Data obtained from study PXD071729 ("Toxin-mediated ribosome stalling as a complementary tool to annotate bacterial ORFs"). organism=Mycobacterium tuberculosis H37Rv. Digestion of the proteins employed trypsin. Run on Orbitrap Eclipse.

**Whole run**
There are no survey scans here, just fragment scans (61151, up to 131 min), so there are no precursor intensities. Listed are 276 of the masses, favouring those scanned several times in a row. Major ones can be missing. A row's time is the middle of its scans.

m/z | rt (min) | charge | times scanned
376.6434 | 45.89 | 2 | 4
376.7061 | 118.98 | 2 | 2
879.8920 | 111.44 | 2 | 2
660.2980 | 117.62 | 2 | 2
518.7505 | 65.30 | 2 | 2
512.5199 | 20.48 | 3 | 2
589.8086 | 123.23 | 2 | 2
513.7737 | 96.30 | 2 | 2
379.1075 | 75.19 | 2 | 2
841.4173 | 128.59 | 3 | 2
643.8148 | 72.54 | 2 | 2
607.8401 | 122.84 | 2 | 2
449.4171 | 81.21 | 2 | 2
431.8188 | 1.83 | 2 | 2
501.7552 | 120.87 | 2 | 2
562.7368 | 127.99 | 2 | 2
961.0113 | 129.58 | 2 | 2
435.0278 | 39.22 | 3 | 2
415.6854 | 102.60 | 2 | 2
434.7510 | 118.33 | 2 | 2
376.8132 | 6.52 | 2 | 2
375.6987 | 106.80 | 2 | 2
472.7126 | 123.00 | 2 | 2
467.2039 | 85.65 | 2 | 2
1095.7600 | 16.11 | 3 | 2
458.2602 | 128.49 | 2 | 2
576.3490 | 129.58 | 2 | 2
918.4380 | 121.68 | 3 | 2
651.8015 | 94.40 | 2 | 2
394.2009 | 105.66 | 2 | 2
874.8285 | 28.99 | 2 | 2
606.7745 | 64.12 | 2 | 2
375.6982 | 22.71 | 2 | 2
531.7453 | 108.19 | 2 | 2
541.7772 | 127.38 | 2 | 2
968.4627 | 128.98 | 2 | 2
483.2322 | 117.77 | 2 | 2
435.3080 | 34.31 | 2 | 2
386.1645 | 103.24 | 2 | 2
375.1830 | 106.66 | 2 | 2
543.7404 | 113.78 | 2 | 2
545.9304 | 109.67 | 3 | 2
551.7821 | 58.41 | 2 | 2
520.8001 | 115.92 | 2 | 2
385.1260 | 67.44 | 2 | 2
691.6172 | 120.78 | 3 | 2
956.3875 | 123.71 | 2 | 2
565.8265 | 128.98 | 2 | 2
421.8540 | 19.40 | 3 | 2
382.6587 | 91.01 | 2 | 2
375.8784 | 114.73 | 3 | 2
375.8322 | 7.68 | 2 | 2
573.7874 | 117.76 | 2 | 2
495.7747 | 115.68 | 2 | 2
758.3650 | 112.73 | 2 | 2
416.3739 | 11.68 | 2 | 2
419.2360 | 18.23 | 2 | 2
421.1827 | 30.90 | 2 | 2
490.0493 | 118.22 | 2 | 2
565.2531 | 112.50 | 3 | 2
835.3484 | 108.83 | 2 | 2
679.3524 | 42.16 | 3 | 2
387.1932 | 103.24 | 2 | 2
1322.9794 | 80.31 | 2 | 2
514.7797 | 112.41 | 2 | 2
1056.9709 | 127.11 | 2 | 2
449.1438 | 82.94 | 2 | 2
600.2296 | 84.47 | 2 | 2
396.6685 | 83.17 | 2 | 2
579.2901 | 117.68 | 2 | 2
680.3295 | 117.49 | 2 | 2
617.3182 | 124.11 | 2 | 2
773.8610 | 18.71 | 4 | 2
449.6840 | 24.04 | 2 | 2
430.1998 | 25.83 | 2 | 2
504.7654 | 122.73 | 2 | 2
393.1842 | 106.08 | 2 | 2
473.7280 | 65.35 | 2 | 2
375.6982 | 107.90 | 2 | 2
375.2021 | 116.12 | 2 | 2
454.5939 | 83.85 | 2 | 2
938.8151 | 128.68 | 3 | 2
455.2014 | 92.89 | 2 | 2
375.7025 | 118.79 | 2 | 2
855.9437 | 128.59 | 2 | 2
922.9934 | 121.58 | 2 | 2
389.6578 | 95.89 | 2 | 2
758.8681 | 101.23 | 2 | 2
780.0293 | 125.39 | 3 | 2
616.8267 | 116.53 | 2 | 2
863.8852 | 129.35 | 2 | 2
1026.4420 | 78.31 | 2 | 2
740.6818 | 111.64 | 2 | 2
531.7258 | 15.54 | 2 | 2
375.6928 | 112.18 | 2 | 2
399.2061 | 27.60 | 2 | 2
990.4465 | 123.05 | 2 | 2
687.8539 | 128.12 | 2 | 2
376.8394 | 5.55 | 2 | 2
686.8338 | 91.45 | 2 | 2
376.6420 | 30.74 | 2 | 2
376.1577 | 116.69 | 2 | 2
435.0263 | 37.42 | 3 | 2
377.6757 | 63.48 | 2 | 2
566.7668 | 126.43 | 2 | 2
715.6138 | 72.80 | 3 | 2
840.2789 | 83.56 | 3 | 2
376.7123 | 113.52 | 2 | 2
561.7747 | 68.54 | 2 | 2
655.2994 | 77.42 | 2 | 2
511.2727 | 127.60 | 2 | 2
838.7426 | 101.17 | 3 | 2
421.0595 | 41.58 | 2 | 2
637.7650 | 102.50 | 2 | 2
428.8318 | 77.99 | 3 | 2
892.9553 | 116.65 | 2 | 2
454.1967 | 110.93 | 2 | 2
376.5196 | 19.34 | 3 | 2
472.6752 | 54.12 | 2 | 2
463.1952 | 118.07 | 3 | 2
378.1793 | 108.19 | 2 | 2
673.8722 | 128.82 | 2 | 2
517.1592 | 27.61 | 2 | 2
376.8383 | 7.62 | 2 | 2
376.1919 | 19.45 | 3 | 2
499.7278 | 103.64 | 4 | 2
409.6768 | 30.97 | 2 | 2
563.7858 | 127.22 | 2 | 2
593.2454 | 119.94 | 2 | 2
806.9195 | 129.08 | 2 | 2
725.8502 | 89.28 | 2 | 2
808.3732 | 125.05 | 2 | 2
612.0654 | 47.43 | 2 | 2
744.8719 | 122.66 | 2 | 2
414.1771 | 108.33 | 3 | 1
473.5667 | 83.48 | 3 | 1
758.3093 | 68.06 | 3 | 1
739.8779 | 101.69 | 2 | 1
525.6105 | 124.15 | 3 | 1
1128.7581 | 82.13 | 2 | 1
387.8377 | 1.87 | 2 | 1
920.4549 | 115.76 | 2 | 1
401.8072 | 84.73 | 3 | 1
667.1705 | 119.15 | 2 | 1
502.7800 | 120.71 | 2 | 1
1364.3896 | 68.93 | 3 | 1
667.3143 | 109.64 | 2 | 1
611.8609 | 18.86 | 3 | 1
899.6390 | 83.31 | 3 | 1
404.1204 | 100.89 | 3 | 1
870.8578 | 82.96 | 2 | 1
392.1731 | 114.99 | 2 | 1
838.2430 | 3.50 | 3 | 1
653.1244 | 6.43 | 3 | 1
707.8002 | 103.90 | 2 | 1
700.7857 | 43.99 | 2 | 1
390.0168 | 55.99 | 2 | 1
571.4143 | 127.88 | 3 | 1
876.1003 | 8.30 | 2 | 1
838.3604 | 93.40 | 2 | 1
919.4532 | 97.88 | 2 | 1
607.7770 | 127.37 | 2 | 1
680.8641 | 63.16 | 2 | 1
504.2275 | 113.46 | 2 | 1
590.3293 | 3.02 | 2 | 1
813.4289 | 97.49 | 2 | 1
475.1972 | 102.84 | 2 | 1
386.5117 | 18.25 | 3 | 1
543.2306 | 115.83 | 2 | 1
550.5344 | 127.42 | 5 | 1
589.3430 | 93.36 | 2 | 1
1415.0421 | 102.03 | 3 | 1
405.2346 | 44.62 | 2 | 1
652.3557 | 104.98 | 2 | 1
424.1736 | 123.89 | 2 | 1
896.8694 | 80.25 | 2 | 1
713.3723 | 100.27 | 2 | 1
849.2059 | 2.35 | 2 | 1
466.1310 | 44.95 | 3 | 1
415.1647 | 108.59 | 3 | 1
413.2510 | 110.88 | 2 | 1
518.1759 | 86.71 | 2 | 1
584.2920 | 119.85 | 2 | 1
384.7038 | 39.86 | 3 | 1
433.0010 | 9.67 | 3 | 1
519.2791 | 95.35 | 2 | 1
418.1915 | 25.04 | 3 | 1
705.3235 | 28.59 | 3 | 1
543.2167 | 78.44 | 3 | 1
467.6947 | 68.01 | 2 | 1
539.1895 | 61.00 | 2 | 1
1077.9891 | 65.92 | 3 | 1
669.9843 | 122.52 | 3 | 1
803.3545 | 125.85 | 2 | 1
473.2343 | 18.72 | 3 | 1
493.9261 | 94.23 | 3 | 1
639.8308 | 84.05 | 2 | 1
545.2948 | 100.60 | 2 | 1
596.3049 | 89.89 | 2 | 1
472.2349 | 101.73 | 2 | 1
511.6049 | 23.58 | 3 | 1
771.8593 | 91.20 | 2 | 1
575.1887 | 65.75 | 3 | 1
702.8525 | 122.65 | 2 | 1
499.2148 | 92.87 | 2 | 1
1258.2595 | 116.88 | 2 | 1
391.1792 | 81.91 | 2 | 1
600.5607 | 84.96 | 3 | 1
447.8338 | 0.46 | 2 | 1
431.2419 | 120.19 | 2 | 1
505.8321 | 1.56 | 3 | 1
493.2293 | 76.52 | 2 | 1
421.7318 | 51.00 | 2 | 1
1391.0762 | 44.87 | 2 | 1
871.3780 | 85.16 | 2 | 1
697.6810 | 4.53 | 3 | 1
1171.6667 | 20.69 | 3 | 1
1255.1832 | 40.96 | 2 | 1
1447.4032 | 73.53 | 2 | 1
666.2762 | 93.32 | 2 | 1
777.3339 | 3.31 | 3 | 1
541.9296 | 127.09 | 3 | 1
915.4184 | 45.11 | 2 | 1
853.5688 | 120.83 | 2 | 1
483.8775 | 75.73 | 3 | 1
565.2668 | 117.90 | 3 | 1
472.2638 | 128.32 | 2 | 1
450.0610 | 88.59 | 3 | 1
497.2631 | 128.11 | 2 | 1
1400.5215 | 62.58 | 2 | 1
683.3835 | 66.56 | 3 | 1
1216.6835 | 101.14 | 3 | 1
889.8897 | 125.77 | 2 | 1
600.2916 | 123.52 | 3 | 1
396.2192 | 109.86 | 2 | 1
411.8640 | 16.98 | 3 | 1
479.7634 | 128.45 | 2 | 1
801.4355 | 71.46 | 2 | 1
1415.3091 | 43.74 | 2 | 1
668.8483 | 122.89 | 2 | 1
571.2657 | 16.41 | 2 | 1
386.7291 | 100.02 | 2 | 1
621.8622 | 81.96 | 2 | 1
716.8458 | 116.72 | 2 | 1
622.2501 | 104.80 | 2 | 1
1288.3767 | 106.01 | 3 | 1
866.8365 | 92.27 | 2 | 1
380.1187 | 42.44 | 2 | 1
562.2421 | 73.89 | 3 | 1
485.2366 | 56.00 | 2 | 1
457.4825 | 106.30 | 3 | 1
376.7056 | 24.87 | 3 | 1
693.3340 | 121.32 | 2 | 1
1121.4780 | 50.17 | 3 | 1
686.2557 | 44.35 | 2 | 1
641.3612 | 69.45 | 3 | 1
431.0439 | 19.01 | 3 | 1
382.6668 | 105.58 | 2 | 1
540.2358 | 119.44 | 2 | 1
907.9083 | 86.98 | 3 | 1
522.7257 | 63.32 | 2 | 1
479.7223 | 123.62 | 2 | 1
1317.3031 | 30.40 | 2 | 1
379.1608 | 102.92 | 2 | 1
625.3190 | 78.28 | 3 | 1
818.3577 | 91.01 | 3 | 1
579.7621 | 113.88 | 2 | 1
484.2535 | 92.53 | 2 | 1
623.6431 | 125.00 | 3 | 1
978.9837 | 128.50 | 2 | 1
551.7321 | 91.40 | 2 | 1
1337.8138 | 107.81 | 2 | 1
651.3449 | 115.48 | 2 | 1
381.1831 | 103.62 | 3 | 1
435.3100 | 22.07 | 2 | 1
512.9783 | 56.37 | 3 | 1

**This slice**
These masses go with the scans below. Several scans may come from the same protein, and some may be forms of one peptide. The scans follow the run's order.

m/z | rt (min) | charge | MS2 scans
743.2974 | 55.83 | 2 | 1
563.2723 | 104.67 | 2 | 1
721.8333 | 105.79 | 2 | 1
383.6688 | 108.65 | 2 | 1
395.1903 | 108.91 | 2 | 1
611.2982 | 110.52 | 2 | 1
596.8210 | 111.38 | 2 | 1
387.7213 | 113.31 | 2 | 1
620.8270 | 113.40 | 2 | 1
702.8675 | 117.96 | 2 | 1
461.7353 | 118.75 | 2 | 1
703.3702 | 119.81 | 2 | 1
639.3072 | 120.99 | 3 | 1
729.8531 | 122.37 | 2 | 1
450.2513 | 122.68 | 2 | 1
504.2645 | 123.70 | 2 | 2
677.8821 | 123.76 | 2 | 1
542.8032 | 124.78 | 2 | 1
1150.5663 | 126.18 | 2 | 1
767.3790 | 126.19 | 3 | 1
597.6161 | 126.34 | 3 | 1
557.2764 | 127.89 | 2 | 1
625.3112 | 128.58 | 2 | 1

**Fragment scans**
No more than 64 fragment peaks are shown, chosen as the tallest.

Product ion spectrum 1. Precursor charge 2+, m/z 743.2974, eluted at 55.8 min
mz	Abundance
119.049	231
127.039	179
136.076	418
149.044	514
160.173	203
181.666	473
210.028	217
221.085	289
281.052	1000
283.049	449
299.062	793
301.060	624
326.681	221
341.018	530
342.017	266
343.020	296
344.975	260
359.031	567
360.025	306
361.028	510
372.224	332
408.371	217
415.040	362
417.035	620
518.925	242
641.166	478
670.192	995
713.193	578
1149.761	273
First choice: unidentified

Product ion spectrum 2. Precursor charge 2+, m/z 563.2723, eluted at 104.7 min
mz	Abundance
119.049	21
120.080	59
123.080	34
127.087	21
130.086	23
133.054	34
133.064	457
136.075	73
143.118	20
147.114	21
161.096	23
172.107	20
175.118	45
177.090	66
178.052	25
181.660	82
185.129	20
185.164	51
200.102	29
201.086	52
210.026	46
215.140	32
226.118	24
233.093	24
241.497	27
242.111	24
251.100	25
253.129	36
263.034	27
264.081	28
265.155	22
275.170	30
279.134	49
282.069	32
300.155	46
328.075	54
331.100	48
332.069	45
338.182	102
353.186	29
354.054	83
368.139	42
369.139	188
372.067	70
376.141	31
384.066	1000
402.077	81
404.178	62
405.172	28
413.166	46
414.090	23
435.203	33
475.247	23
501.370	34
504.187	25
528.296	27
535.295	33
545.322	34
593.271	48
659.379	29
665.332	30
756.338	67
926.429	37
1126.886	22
First choice: QAAVYSAC(cam)QK (prob. 0.90)
Fragment annotation: y1-NH3 = 130.09, Y immonium = 136.08, y1 = 147.11, a2 = 172.11, b2 = 200.10, b3-H2O = 253.13, y2 = 275.17, b4-NH3 = 353.19, y3 = 435.20, y5 = 593.27, y6 = 756.34, y8 = 926.43

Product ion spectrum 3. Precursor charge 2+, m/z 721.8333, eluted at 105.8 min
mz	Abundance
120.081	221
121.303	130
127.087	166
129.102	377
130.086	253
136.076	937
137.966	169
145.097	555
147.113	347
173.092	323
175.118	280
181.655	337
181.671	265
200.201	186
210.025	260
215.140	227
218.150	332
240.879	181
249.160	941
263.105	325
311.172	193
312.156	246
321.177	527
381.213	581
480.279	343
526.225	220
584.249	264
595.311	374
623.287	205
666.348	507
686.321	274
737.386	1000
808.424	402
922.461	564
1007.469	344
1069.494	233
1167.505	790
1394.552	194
First choice: TASNM(ox)NAAADVYAK (prob. 0.99)
Fragment annotation: y1-H2O = 129.10, y1-NH3 = 130.09, Y immonium = 136.08, a2 = 145.10, y1 = 147.11, b2 = 173.09, y2 = 218.15, y3 = 381.21, y4 = 480.28, y5 = 595.31, y6 = 666.35, y7 = 737.39, y8 = 808.42, y9 = 922.46, y10 = 1069.49

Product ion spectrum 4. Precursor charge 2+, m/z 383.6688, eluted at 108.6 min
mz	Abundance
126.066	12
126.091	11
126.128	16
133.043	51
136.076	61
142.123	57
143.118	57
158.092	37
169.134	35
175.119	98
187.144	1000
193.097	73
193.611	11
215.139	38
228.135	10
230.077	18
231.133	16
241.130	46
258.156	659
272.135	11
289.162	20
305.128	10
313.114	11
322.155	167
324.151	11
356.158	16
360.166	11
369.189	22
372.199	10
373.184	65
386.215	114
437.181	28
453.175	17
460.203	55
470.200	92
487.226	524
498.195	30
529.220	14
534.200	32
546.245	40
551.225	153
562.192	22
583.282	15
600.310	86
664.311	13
First choice: GYC(cam)PGGR (prob. 0.90)
Fragment annotation: C(cam) immonium = 133.04, Y immonium = 136.08, y1-NH3 = 158.09, y1 = 175.12, a2 = 193.10, y4++ = 193.61, y3-NH3 = 272.14, y3 = 289.16, y4-NH3 = 369.19, y4 = 386.22, y5-NH3 = 529.22, y5 = 546.25

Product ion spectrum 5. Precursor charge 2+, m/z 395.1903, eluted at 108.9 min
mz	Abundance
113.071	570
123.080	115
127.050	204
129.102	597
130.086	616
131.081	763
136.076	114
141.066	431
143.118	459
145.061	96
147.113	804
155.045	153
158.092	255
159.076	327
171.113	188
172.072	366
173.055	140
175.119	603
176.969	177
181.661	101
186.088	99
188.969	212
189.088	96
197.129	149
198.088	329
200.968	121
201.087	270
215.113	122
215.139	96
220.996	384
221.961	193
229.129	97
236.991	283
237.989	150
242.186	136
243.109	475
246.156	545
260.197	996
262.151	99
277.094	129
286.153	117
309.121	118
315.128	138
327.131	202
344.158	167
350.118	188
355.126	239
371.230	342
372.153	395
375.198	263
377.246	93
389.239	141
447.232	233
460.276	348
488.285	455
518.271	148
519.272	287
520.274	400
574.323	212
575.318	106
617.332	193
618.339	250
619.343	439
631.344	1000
First choice: DGELEAR (prob. 0.98)
Fragment annotation: a2 = 145.06, b2-H2O = 155.05, y1-NH3 = 158.09, b2 = 173.06, y1 = 175.12, y2-NH3 = 229.13, y2 = 246.16, y3 = 375.20, y4 = 488.29, y5 = 617.33
Likely co-fragmented peptide: GTGNAELK, 2+, precursor 395.21. Ions: y1 = 147.11, b2 = 159.08, y2 = 260.20, y3 = 389.24, y4 = 460.28, y5 = 574.32, y6 = 631.34

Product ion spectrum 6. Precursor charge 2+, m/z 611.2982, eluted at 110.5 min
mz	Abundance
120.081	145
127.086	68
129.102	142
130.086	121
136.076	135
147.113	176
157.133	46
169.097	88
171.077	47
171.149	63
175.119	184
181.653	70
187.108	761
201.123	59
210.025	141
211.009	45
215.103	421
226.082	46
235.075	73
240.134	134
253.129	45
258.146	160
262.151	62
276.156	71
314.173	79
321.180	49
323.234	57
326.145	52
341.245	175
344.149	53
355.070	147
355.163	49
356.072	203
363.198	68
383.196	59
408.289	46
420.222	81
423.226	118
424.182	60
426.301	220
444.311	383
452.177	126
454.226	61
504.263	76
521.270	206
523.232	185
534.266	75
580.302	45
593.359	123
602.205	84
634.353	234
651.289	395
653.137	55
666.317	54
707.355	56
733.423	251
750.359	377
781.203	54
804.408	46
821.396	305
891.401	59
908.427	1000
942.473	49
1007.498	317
First choice: DVVSAVQC(cam)TSR (prob. 0.99)
Fragment annotation: y1 = 175.12, a2 = 187.11, b2 = 215.10, internal-VSA-H2O = 240.13, internal-VSA = 258.15, y2 = 262.15, b3 = 314.17, y5++ = 326.15, y3 = 363.20, b4-H2O = 383.20, b5-H2O = 454.23, y4 = 523.23, y5 = 651.29, y6 = 750.36, y7 = 821.40, y8-NH3 = 891.40, y8 = 908.43, y9 = 1007.50

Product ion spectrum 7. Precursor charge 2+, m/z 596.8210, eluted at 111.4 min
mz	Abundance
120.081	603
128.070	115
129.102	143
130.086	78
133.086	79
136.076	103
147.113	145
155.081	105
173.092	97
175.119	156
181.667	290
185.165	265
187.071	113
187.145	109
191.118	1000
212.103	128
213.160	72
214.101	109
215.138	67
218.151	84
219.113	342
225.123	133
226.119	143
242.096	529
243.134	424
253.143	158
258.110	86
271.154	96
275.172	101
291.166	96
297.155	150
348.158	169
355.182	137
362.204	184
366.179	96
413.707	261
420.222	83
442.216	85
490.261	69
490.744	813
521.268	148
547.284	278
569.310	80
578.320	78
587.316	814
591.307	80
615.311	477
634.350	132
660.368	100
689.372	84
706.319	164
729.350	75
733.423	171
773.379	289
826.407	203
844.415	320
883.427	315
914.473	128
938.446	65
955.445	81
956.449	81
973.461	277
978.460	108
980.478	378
First choice: IVPGPNPQDGAK (prob. 0.99)
Fragment annotation: y1-H2O = 129.10, y1-NH3 = 130.09, y1 = 147.11, a2 = 185.17, b2 = 213.16, y2 = 218.15, y3 = 275.17, internal-PGPN = 366.18, y8++ = 413.71, y9++ = 442.22, y10++ = 490.74, y6 = 615.31, y7 = 729.35, y8 = 826.41, y9 = 883.43, y10 = 980.48
Likely co-fragmented peptide: AFEAGEPQASGK, 2+, precursor 596.29. Ions: b2 = 219.11, y3 = 291.17, b3 = 348.16, y4 = 362.20, y5 = 490.26, y6 = 587.32, y8 = 773.38, y9 = 844.42, y10 = 973.46

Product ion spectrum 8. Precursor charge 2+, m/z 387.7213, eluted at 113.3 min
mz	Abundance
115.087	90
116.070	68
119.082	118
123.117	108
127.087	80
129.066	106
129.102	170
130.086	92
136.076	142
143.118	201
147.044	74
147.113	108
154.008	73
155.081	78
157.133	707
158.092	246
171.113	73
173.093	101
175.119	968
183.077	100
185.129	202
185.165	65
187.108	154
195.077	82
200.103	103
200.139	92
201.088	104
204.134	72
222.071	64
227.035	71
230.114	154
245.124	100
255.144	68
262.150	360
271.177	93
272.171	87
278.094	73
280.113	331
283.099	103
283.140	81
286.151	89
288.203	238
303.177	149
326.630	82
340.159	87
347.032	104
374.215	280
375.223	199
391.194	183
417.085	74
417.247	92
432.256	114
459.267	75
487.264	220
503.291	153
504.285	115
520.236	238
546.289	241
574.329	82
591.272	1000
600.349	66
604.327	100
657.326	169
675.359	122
First choice: VATQLDK (prob. 0.80)
Fragment annotation: y1-H2O = 129.10, y1-NH3 = 130.09, a2 = 143.12, y1 = 147.11, b2 = 171.11, y3 = 375.22, y4 = 503.29, y5 = 604.33, y6 = 675.36

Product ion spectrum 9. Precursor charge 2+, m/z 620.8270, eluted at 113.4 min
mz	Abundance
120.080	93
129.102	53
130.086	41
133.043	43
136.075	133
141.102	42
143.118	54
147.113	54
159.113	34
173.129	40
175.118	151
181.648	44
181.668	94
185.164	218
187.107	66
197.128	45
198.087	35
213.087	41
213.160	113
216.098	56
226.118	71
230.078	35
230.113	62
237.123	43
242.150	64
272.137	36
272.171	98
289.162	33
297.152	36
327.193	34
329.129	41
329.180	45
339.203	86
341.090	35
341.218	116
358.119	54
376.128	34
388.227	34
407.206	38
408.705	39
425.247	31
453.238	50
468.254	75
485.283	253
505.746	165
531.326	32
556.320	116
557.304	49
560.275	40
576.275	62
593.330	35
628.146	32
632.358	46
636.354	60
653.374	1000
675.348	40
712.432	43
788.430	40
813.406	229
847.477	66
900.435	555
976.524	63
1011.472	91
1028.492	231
First choice: VLQSC(cam)PAPVNR (prob. 0.99)
Fragment annotation: C(cam) immonium = 133.04, y1 = 175.12, a2 = 185.16, internal-PV = 197.13, internal-QS-H2O = 198.09, b2 = 213.16, internal-QS = 216.10, internal-LQ = 242.15, y2-NH3 = 272.14, y2 = 289.16, y6++ = 327.19, internal-C(cam)PA = 329.13, internal-LQS = 329.18, b3 = 341.22, internal-QSC(cam)-H2O = 358.12, internal-QSC(cam) = 376.13, y3 = 388.23, y7++ = 407.21, y4-NH3 = 468.25, y4 = 485.28, y9-H2O++ = 505.75, y5 = 556.32, y6 = 653.37, y7 = 813.41, y8 = 900.44, y9-NH3 = 1011.47, y9 = 1028.49

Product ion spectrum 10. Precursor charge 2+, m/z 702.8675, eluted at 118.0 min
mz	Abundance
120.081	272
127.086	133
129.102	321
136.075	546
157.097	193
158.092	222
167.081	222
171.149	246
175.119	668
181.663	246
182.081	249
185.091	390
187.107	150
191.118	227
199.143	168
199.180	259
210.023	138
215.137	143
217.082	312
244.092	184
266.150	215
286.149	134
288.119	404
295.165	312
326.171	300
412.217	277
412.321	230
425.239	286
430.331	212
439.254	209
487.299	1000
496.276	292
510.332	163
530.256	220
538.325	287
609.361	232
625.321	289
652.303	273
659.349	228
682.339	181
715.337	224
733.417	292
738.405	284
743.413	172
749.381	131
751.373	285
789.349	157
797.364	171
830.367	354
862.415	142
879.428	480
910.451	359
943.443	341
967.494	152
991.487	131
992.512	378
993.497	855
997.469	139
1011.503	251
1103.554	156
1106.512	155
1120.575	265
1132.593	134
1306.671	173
First choice: IPLDVAEGDTVIY (prob. 0.99)
Fragment annotation: Y immonium = 136.08, y1 = 182.08, y2 = 295.17, internal-PLD = 326.17, internal-PLDV = 425.24, b4 = 439.25, internal-PLDVA = 496.28, a5 = 510.33, b5 = 538.33, b6 = 609.36, internal-PLDVAE = 625.32, b7 = 738.41, b9 = 910.45, b10-H2O = 993.50, b10 = 1011.50

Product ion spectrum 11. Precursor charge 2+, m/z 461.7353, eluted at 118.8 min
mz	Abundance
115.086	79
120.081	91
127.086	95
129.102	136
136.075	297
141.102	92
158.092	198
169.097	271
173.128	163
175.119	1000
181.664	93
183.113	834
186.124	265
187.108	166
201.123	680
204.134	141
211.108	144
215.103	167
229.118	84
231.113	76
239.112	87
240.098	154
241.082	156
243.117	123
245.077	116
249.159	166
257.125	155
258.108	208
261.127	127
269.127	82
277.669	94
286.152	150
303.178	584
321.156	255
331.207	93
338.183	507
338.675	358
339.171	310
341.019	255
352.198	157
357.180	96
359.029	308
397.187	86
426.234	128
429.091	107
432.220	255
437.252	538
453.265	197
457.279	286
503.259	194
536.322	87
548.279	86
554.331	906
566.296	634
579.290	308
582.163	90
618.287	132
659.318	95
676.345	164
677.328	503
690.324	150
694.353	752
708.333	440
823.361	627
First choice: EVQEVYR (prob. 0.99)
Fragment annotation: Y immonium = 136.08, y1-NH3 = 158.09, y1 = 175.12, a2 = 201.12, b2-H2O = 211.11, b2 = 229.12, internal-QE-H2O = 240.10, internal-QE = 258.11, y2-NH3 = 321.16, y2 = 338.18, y5-H2O++ = 338.68, b3-H2O = 339.17, b3 = 357.18, y3 = 437.25, y4-H2O = 548.28, y4 = 566.30, y5-H2O = 676.35, y5-NH3 = 677.33, y5 = 694.35
Likely co-fragmented peptide: VDEFEQR, 2+, precursor 461.72. Ions: b2 = 215.10, y2 = 303.18, y3 = 432.22, y4 = 579.29, y5 = 708.33, y6 = 823.36

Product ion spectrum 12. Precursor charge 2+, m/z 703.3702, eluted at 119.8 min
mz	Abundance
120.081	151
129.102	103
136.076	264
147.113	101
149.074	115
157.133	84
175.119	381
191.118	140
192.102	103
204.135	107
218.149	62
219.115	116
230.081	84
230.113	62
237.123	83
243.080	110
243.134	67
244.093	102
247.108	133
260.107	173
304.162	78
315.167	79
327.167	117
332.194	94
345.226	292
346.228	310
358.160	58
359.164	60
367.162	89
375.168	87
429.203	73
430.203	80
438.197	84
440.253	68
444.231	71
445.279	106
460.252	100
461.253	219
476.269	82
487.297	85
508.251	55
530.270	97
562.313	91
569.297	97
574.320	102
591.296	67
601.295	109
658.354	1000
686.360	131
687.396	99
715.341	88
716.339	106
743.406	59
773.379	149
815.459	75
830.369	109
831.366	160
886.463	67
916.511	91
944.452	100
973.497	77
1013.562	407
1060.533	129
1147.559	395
First choice: YTQPTGAIEINAK (prob. 0.99)
Fragment annotation: y1-H2O = 129.10, Y immonium = 136.08, y1 = 147.11, y2 = 218.15, internal-TGA = 230.11, a2 = 237.12, b2-H2O = 247.11, y3-NH3 = 315.17, internal-TQP = 327.17, y3 = 332.19, b3-H2O = 375.17, internal-PTGAI = 440.25, y4 = 445.28, y11-H2O++ = 562.31, internal-PTGAIE = 569.30, y5 = 574.32, y6 = 687.40, y8 = 815.46, y9 = 916.51, y10 = 1013.56
Likely co-fragmented peptide: MQSSSLDPVASER, 2+, precursor 703.83. Ions: y1 = 175.12, b2 = 260.11, y2 = 304.16, y6 = 658.35, y7 = 773.38, y8 = 886.46, y9 = 973.50, y10 = 1060.53, y11 = 1147.56

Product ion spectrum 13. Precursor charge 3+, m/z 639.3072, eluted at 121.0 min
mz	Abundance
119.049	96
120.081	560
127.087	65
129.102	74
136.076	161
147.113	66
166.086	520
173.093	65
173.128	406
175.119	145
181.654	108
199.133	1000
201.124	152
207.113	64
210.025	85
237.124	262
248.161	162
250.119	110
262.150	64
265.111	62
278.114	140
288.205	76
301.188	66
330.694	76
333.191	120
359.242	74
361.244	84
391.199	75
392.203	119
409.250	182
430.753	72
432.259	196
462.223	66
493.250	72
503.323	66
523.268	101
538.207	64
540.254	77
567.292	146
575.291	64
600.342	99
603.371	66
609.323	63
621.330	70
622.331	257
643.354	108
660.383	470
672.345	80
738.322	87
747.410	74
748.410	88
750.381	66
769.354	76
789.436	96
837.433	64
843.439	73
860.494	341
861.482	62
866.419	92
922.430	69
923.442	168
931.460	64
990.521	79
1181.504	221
First choice: IPSEYGGLNM(ox)SQVAYNR via the M+1 peak (prob. 0.80)
Fragment annotation: Y immonium = 136.08, y1 = 175.12, y4 = 523.27, y5 = 622.33, y6 = 750.38, y7 = 837.43, b9 = 931.46

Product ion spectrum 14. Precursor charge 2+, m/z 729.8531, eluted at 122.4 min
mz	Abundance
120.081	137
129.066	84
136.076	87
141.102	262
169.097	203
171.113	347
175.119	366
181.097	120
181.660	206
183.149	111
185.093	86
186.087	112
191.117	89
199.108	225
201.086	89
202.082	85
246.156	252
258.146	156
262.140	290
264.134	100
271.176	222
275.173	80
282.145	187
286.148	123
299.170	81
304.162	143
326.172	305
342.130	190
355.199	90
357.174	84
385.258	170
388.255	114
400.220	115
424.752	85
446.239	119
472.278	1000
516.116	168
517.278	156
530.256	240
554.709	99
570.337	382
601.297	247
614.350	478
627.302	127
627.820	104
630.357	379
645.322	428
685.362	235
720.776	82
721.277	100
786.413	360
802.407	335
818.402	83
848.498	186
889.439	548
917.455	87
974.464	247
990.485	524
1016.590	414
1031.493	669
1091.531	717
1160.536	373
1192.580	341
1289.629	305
First choice: AGGLEGGMTN(deam)GQPLR (prob. 0.99)
Fragment annotation: b2 = 129.07, y1 = 175.12, b3 = 186.09, y2-NH3 = 271.18, b4 = 299.17, internal-GGLE = 357.17, y3 = 385.26, y5 = 570.34, y6 = 685.36, y7 = 786.41, y8 = 917.46, y9 = 974.46, y10 = 1031.49, y11 = 1160.54

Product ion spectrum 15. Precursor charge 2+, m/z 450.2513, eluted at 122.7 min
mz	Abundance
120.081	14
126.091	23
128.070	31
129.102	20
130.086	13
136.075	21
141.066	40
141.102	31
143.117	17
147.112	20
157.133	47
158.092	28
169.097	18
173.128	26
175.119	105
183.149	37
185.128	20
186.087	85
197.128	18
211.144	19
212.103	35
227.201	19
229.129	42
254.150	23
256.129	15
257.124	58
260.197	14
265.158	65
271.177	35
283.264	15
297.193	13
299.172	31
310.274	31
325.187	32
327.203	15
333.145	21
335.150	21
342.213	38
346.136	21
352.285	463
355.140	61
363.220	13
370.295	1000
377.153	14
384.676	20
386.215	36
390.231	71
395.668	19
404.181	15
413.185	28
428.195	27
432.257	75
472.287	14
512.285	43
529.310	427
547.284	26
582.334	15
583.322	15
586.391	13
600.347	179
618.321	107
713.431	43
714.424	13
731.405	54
First choice: APIADVTGR (prob. 0.90)
Fragment annotation: a2 = 141.10, y1-NH3 = 158.09, b2 = 169.10, y1 = 175.12, y4 = 432.26, y5 = 547.28, y6 = 618.32, y7 = 731.41
Likely co-fragmented peptide: GGALAPGTVR, 2+, precursor 449.76. Ions: b3 = 186.09, b4 = 299.17, y5 = 529.31, y6 = 600.35, y7 = 713.43

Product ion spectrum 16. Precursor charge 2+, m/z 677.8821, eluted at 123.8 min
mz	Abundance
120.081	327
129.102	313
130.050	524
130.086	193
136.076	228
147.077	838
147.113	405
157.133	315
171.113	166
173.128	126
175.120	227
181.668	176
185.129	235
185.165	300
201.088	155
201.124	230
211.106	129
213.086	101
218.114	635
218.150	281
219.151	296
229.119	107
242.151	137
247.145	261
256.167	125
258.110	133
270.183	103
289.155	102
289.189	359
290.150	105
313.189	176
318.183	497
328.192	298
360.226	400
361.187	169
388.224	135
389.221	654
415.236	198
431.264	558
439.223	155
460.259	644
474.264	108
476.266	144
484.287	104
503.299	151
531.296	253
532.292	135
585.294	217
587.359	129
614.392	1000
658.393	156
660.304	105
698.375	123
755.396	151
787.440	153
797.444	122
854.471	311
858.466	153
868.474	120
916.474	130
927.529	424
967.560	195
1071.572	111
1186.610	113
First choice: LVDIGEAVGIVAAQ (prob. 0.99)
Fragment annotation: y1-NH3 = 130.05, y1 = 147.08, a2 = 185.17, y2-NH3 = 201.09, y2 = 218.11, internal-VAA = 242.15, internal-GEA = 258.11, internal-VGI = 270.18, y3 = 289.16, b3 = 328.19, y4 = 388.22, y5-NH3 = 484.29, b7 = 698.38, b8 = 797.44, b9 = 854.47, b10 = 967.56

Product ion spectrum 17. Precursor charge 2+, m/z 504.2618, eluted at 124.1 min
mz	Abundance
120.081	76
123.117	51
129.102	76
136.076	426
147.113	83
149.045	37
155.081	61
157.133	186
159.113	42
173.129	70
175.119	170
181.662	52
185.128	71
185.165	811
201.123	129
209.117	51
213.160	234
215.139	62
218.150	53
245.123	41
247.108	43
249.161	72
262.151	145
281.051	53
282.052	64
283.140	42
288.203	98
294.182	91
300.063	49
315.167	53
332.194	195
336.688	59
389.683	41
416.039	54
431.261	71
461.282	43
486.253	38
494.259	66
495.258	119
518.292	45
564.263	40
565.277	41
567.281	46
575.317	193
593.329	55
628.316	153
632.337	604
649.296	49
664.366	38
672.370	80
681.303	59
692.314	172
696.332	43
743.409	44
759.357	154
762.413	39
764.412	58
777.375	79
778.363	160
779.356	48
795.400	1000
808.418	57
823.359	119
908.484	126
First choice: QAGSAVAEFK (prob. 0.90)
Fragment annotation: F immonium = 120.08, y1-H2O = 129.10, y1 = 147.11, y2 = 294.18, y4 = 494.26, prec-H2O++ = 495.26, y5-H2O = 575.32, y5 = 593.33, y6 = 664.37, b8-H2O = 696.33, y8 = 808.42
Likely co-fragmented peptide: VLYGGSVNAK, 2+, precursor 504.28. Ions: b2 = 213.16, y2 = 218.15, y3 = 332.19, y4 = 431.26, y5 = 518.29, y7 = 632.34, y8 = 795.40, y9 = 908.48

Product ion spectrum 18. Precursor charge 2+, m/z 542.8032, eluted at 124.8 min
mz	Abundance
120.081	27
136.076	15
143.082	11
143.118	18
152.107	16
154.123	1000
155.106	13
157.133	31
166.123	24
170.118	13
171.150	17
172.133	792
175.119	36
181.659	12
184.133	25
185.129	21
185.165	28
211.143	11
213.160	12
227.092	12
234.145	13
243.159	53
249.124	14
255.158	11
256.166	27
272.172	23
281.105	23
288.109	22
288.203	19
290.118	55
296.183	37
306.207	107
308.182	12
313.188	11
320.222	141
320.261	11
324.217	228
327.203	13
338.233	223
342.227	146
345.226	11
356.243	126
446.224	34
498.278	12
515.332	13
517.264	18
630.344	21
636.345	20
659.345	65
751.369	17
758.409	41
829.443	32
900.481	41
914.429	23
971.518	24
First choice: AALAQLAPDSK (prob. 0.90)
Fragment annotation: b2 = 143.08, y2 = 234.15, b3 = 256.17, b4 = 327.20, y4 = 446.22, y10-H2O++ = 498.28, y5 = 517.26, y6 = 630.34, y7 = 758.41, y8 = 829.44

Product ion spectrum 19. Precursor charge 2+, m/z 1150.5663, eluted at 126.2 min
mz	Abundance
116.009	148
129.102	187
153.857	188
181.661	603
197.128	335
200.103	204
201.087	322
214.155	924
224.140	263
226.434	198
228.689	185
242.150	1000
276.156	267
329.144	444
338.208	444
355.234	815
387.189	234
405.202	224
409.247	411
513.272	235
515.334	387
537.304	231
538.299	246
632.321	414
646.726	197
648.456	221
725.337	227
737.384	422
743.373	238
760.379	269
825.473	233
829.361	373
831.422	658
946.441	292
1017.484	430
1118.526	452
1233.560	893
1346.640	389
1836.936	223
First choice: QLIAEQAAEIDTADAQNLEEK (prob. 0.99)
Fragment annotation: y1-H2O = 129.10, internal-QA = 200.10, internal-AE = 201.09, a2 = 214.16, b2-H2O = 224.14, b2 = 242.15, y2 = 276.16, internal-AEQ = 329.14, b3-NH3 = 338.21, b3 = 355.23, y3-H2O = 387.19, y3 = 405.20, b4-NH3 = 409.25, b5-H2O = 537.30, y5 = 632.32, b7-NH3 = 737.38, y6 = 760.38, y7 = 831.42, y8 = 946.44, y9 = 1017.48, y10 = 1118.53, y11 = 1233.56, y12 = 1346.64

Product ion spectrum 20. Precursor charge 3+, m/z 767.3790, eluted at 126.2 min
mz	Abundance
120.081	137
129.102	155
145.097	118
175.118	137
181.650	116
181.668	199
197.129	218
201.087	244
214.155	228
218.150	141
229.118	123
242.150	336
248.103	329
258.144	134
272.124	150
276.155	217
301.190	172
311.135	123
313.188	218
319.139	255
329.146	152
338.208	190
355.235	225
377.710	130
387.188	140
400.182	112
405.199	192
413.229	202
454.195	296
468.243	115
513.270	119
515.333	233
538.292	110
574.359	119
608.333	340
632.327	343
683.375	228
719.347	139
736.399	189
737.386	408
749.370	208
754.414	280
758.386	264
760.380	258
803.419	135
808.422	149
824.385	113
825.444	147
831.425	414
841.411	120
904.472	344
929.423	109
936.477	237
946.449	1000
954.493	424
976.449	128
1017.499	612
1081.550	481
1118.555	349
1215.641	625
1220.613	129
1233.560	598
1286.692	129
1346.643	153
The same neutral mass as scan 19, in a different charge state and at about the same time. Shared peaks include scan 19's y3, y5, y6, y7, y8, y9, y11 and y12.
First choice: QLIAEQAAEIDTADAQNLEEK (prob. 0.99)
Fragment annotation: y1-H2O = 129.10, internal-AE = 201.09, a2 = 214.16, internal-ID = 229.12, b2 = 242.15, y2-H2O = 258.14, internal-AAE = 272.12, y2 = 276.16, internal-AEQ-H2O = 311.14, internal-AEQ = 329.15, b3-NH3 = 338.21, b3 = 355.24, y3-H2O = 387.19, internal-AEQA = 400.18, y3 = 405.20, b5-NH3 = 538.29, y5 = 632.33, b6 = 683.38, b7-H2O = 736.40, b7-NH3 = 737.39, b7 = 754.41, y6 = 760.38, b8-NH3 = 808.42, b8 = 825.44, y7 = 831.43, y8-NH3 = 929.42, b9-H2O = 936.48, y8 = 946.45, b9 = 954.49, y9 = 1017.50, y11 = 1233.56, y12 = 1346.64

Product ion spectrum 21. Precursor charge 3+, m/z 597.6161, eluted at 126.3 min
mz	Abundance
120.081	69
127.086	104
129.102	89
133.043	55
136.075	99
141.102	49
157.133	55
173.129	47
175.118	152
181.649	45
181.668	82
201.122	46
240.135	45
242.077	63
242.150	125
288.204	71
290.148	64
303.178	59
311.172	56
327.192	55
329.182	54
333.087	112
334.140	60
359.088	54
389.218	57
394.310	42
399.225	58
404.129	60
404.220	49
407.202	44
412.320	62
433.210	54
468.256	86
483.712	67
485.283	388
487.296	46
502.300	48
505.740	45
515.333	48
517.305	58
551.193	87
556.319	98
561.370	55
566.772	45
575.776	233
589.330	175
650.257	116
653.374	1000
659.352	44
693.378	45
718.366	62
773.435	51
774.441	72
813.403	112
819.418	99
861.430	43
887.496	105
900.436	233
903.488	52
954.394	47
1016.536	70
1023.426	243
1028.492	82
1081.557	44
Relative to scan 9, the neutral mass is about 550.19 Da heavier. Shared peaks include scan 9's y4, y5, y6, y6++, y7, y7++, y8 and y9.
First choice: GC(cam)DAFVLQSC(cam)PAPVNR (prob. 0.99)
Fragment annotation: F immonium = 120.08, C(cam) immonium = 133.04, y1 = 175.12, internal-LQ = 242.15, internal-PVN = 311.17, y6++ = 327.19, internal-LQS = 329.18, b3 = 333.09, internal-DAF = 334.14, b4 = 404.13, y7++ = 407.20, internal-DAFV = 433.21, y4-NH3 = 468.26, y4 = 485.28, y9-H2O++ = 505.74, b5 = 551.19, y5 = 556.32, b6 = 650.26, y6 = 653.37, y7 = 813.40, y8 = 900.44, y9 = 1028.49

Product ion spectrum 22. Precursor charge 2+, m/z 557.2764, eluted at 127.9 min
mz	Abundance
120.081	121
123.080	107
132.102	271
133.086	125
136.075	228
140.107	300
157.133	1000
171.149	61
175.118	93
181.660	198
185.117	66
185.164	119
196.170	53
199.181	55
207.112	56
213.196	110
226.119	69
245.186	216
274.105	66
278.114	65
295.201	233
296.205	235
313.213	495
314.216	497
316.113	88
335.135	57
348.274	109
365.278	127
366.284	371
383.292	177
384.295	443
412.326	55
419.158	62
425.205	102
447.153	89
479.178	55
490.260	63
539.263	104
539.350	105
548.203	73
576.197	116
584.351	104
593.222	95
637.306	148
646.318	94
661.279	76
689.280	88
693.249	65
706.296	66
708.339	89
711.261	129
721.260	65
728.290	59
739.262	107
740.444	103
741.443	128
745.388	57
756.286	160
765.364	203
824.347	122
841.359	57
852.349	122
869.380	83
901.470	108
First choice: YNGEEYLIL (prob. 0.99)
Fragment annotation: y1 = 132.10, Y immonium = 136.08, y2 = 245.19, b2 = 278.11, b3 = 335.14, b4-NH3 = 447.15, b5-NH3 = 576.20, b5 = 593.22, a6 = 728.29, b6-NH3 = 739.26, b6 = 756.29, b7-NH3 = 852.35

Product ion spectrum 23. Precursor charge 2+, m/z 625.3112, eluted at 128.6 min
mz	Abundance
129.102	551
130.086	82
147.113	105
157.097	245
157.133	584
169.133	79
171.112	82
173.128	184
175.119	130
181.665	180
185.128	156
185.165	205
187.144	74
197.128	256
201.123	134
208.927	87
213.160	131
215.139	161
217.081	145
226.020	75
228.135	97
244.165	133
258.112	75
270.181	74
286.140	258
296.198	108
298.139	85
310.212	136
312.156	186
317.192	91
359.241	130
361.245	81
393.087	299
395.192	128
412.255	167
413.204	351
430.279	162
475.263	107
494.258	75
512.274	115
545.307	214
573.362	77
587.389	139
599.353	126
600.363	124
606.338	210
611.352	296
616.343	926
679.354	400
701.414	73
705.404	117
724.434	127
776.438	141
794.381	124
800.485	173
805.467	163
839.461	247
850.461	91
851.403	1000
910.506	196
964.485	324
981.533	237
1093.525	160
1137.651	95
First choice: GVEIGDGFQTAR (prob. 0.99)
Fragment annotation: a2 = 129.10, b2 = 157.10, y1 = 175.12, b3 = 286.14, y4 = 475.26, y6 = 679.35, y7 = 794.38, y8 = 851.40, y9 = 964.49, y10 = 1093.53

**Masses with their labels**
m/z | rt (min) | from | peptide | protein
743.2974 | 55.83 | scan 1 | unknown | -
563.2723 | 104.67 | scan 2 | QAAVYSAC(cam)QK | ethA
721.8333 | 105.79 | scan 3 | TASNM(ox)NAAADVYAK | espJ
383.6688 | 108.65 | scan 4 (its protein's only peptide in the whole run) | GYC(cam)PGGR | Secreted protein (I6X8E6) (rests on one peptide)
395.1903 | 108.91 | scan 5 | DGELEAR | rpoC
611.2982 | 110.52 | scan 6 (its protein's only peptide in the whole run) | DVVSAVQC(cam)TSR | vapC29 (rests on one peptide)
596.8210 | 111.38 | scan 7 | IVPGPNPQDGAK | qcrA
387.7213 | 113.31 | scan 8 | VATQLDK (uncertain) | glf, if the peptide is right
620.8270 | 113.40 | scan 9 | VLQSC(cam)PAPVNR | prs
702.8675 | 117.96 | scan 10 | IPLDVAEGDTVIY | groES
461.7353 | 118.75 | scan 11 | EVQEVYR | rpoC
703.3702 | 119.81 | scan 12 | YTQPTGAIEINAK | Conserved protein (P71898)
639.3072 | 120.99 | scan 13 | IPSEYGGLNM(ox)SQVAYNR via the M+1 peak (uncertain) | fadE10, if the peptide is right
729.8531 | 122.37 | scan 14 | AGGLEGGMTN(deam)GQPLR | aroC
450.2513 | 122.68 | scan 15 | APIADVTGR | rpoC
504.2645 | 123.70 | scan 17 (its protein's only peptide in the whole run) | QAGSAVAEFK | glgX (rests on one peptide)
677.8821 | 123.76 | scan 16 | LVDIGEAVGIVAAQ | rpoC
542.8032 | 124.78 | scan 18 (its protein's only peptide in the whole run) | AALAQLAPDSK | Possible exported protein (I6X7F2) (rests on one peptide)
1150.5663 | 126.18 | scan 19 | QLIAEQAAEIDTADAQNLEEK | glf
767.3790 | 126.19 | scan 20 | QLIAEQAAEIDTADAQNLEEK | glf
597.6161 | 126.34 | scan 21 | GC(cam)DAFVLQSC(cam)PAPVNR | prs
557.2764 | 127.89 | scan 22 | YNGEEYLIL | groES
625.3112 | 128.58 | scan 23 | GVEIGDGFQTAR | aroC

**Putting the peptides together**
- Scans 5, 11, 15 and 16: 4 peptides of DNA-directed RNA polymerase subunit beta' (rpoC, P9WGY7). These scans cover residues 167-173, 988-1001, 1044-1052 and 1137-1143 of its 1316 residues.
- Scans 9 and 21: 2 peptides of Ribose-phosphate pyrophosphokinase (prs, P9WKE3). These scans cover residues 58-73 of its 326 residues.
- Scans 10 and 22: 2 peptides of Co-chaperonin GroES (groES, P9WPE5). These scans cover residues 59-71 and 81-89 of its 100 residues.
- Scans 14 and 23: 2 peptides of Chorismate synthase (aroC, P9WPY1). These scans cover residues 260-271 and 295-309 of its 401 residues.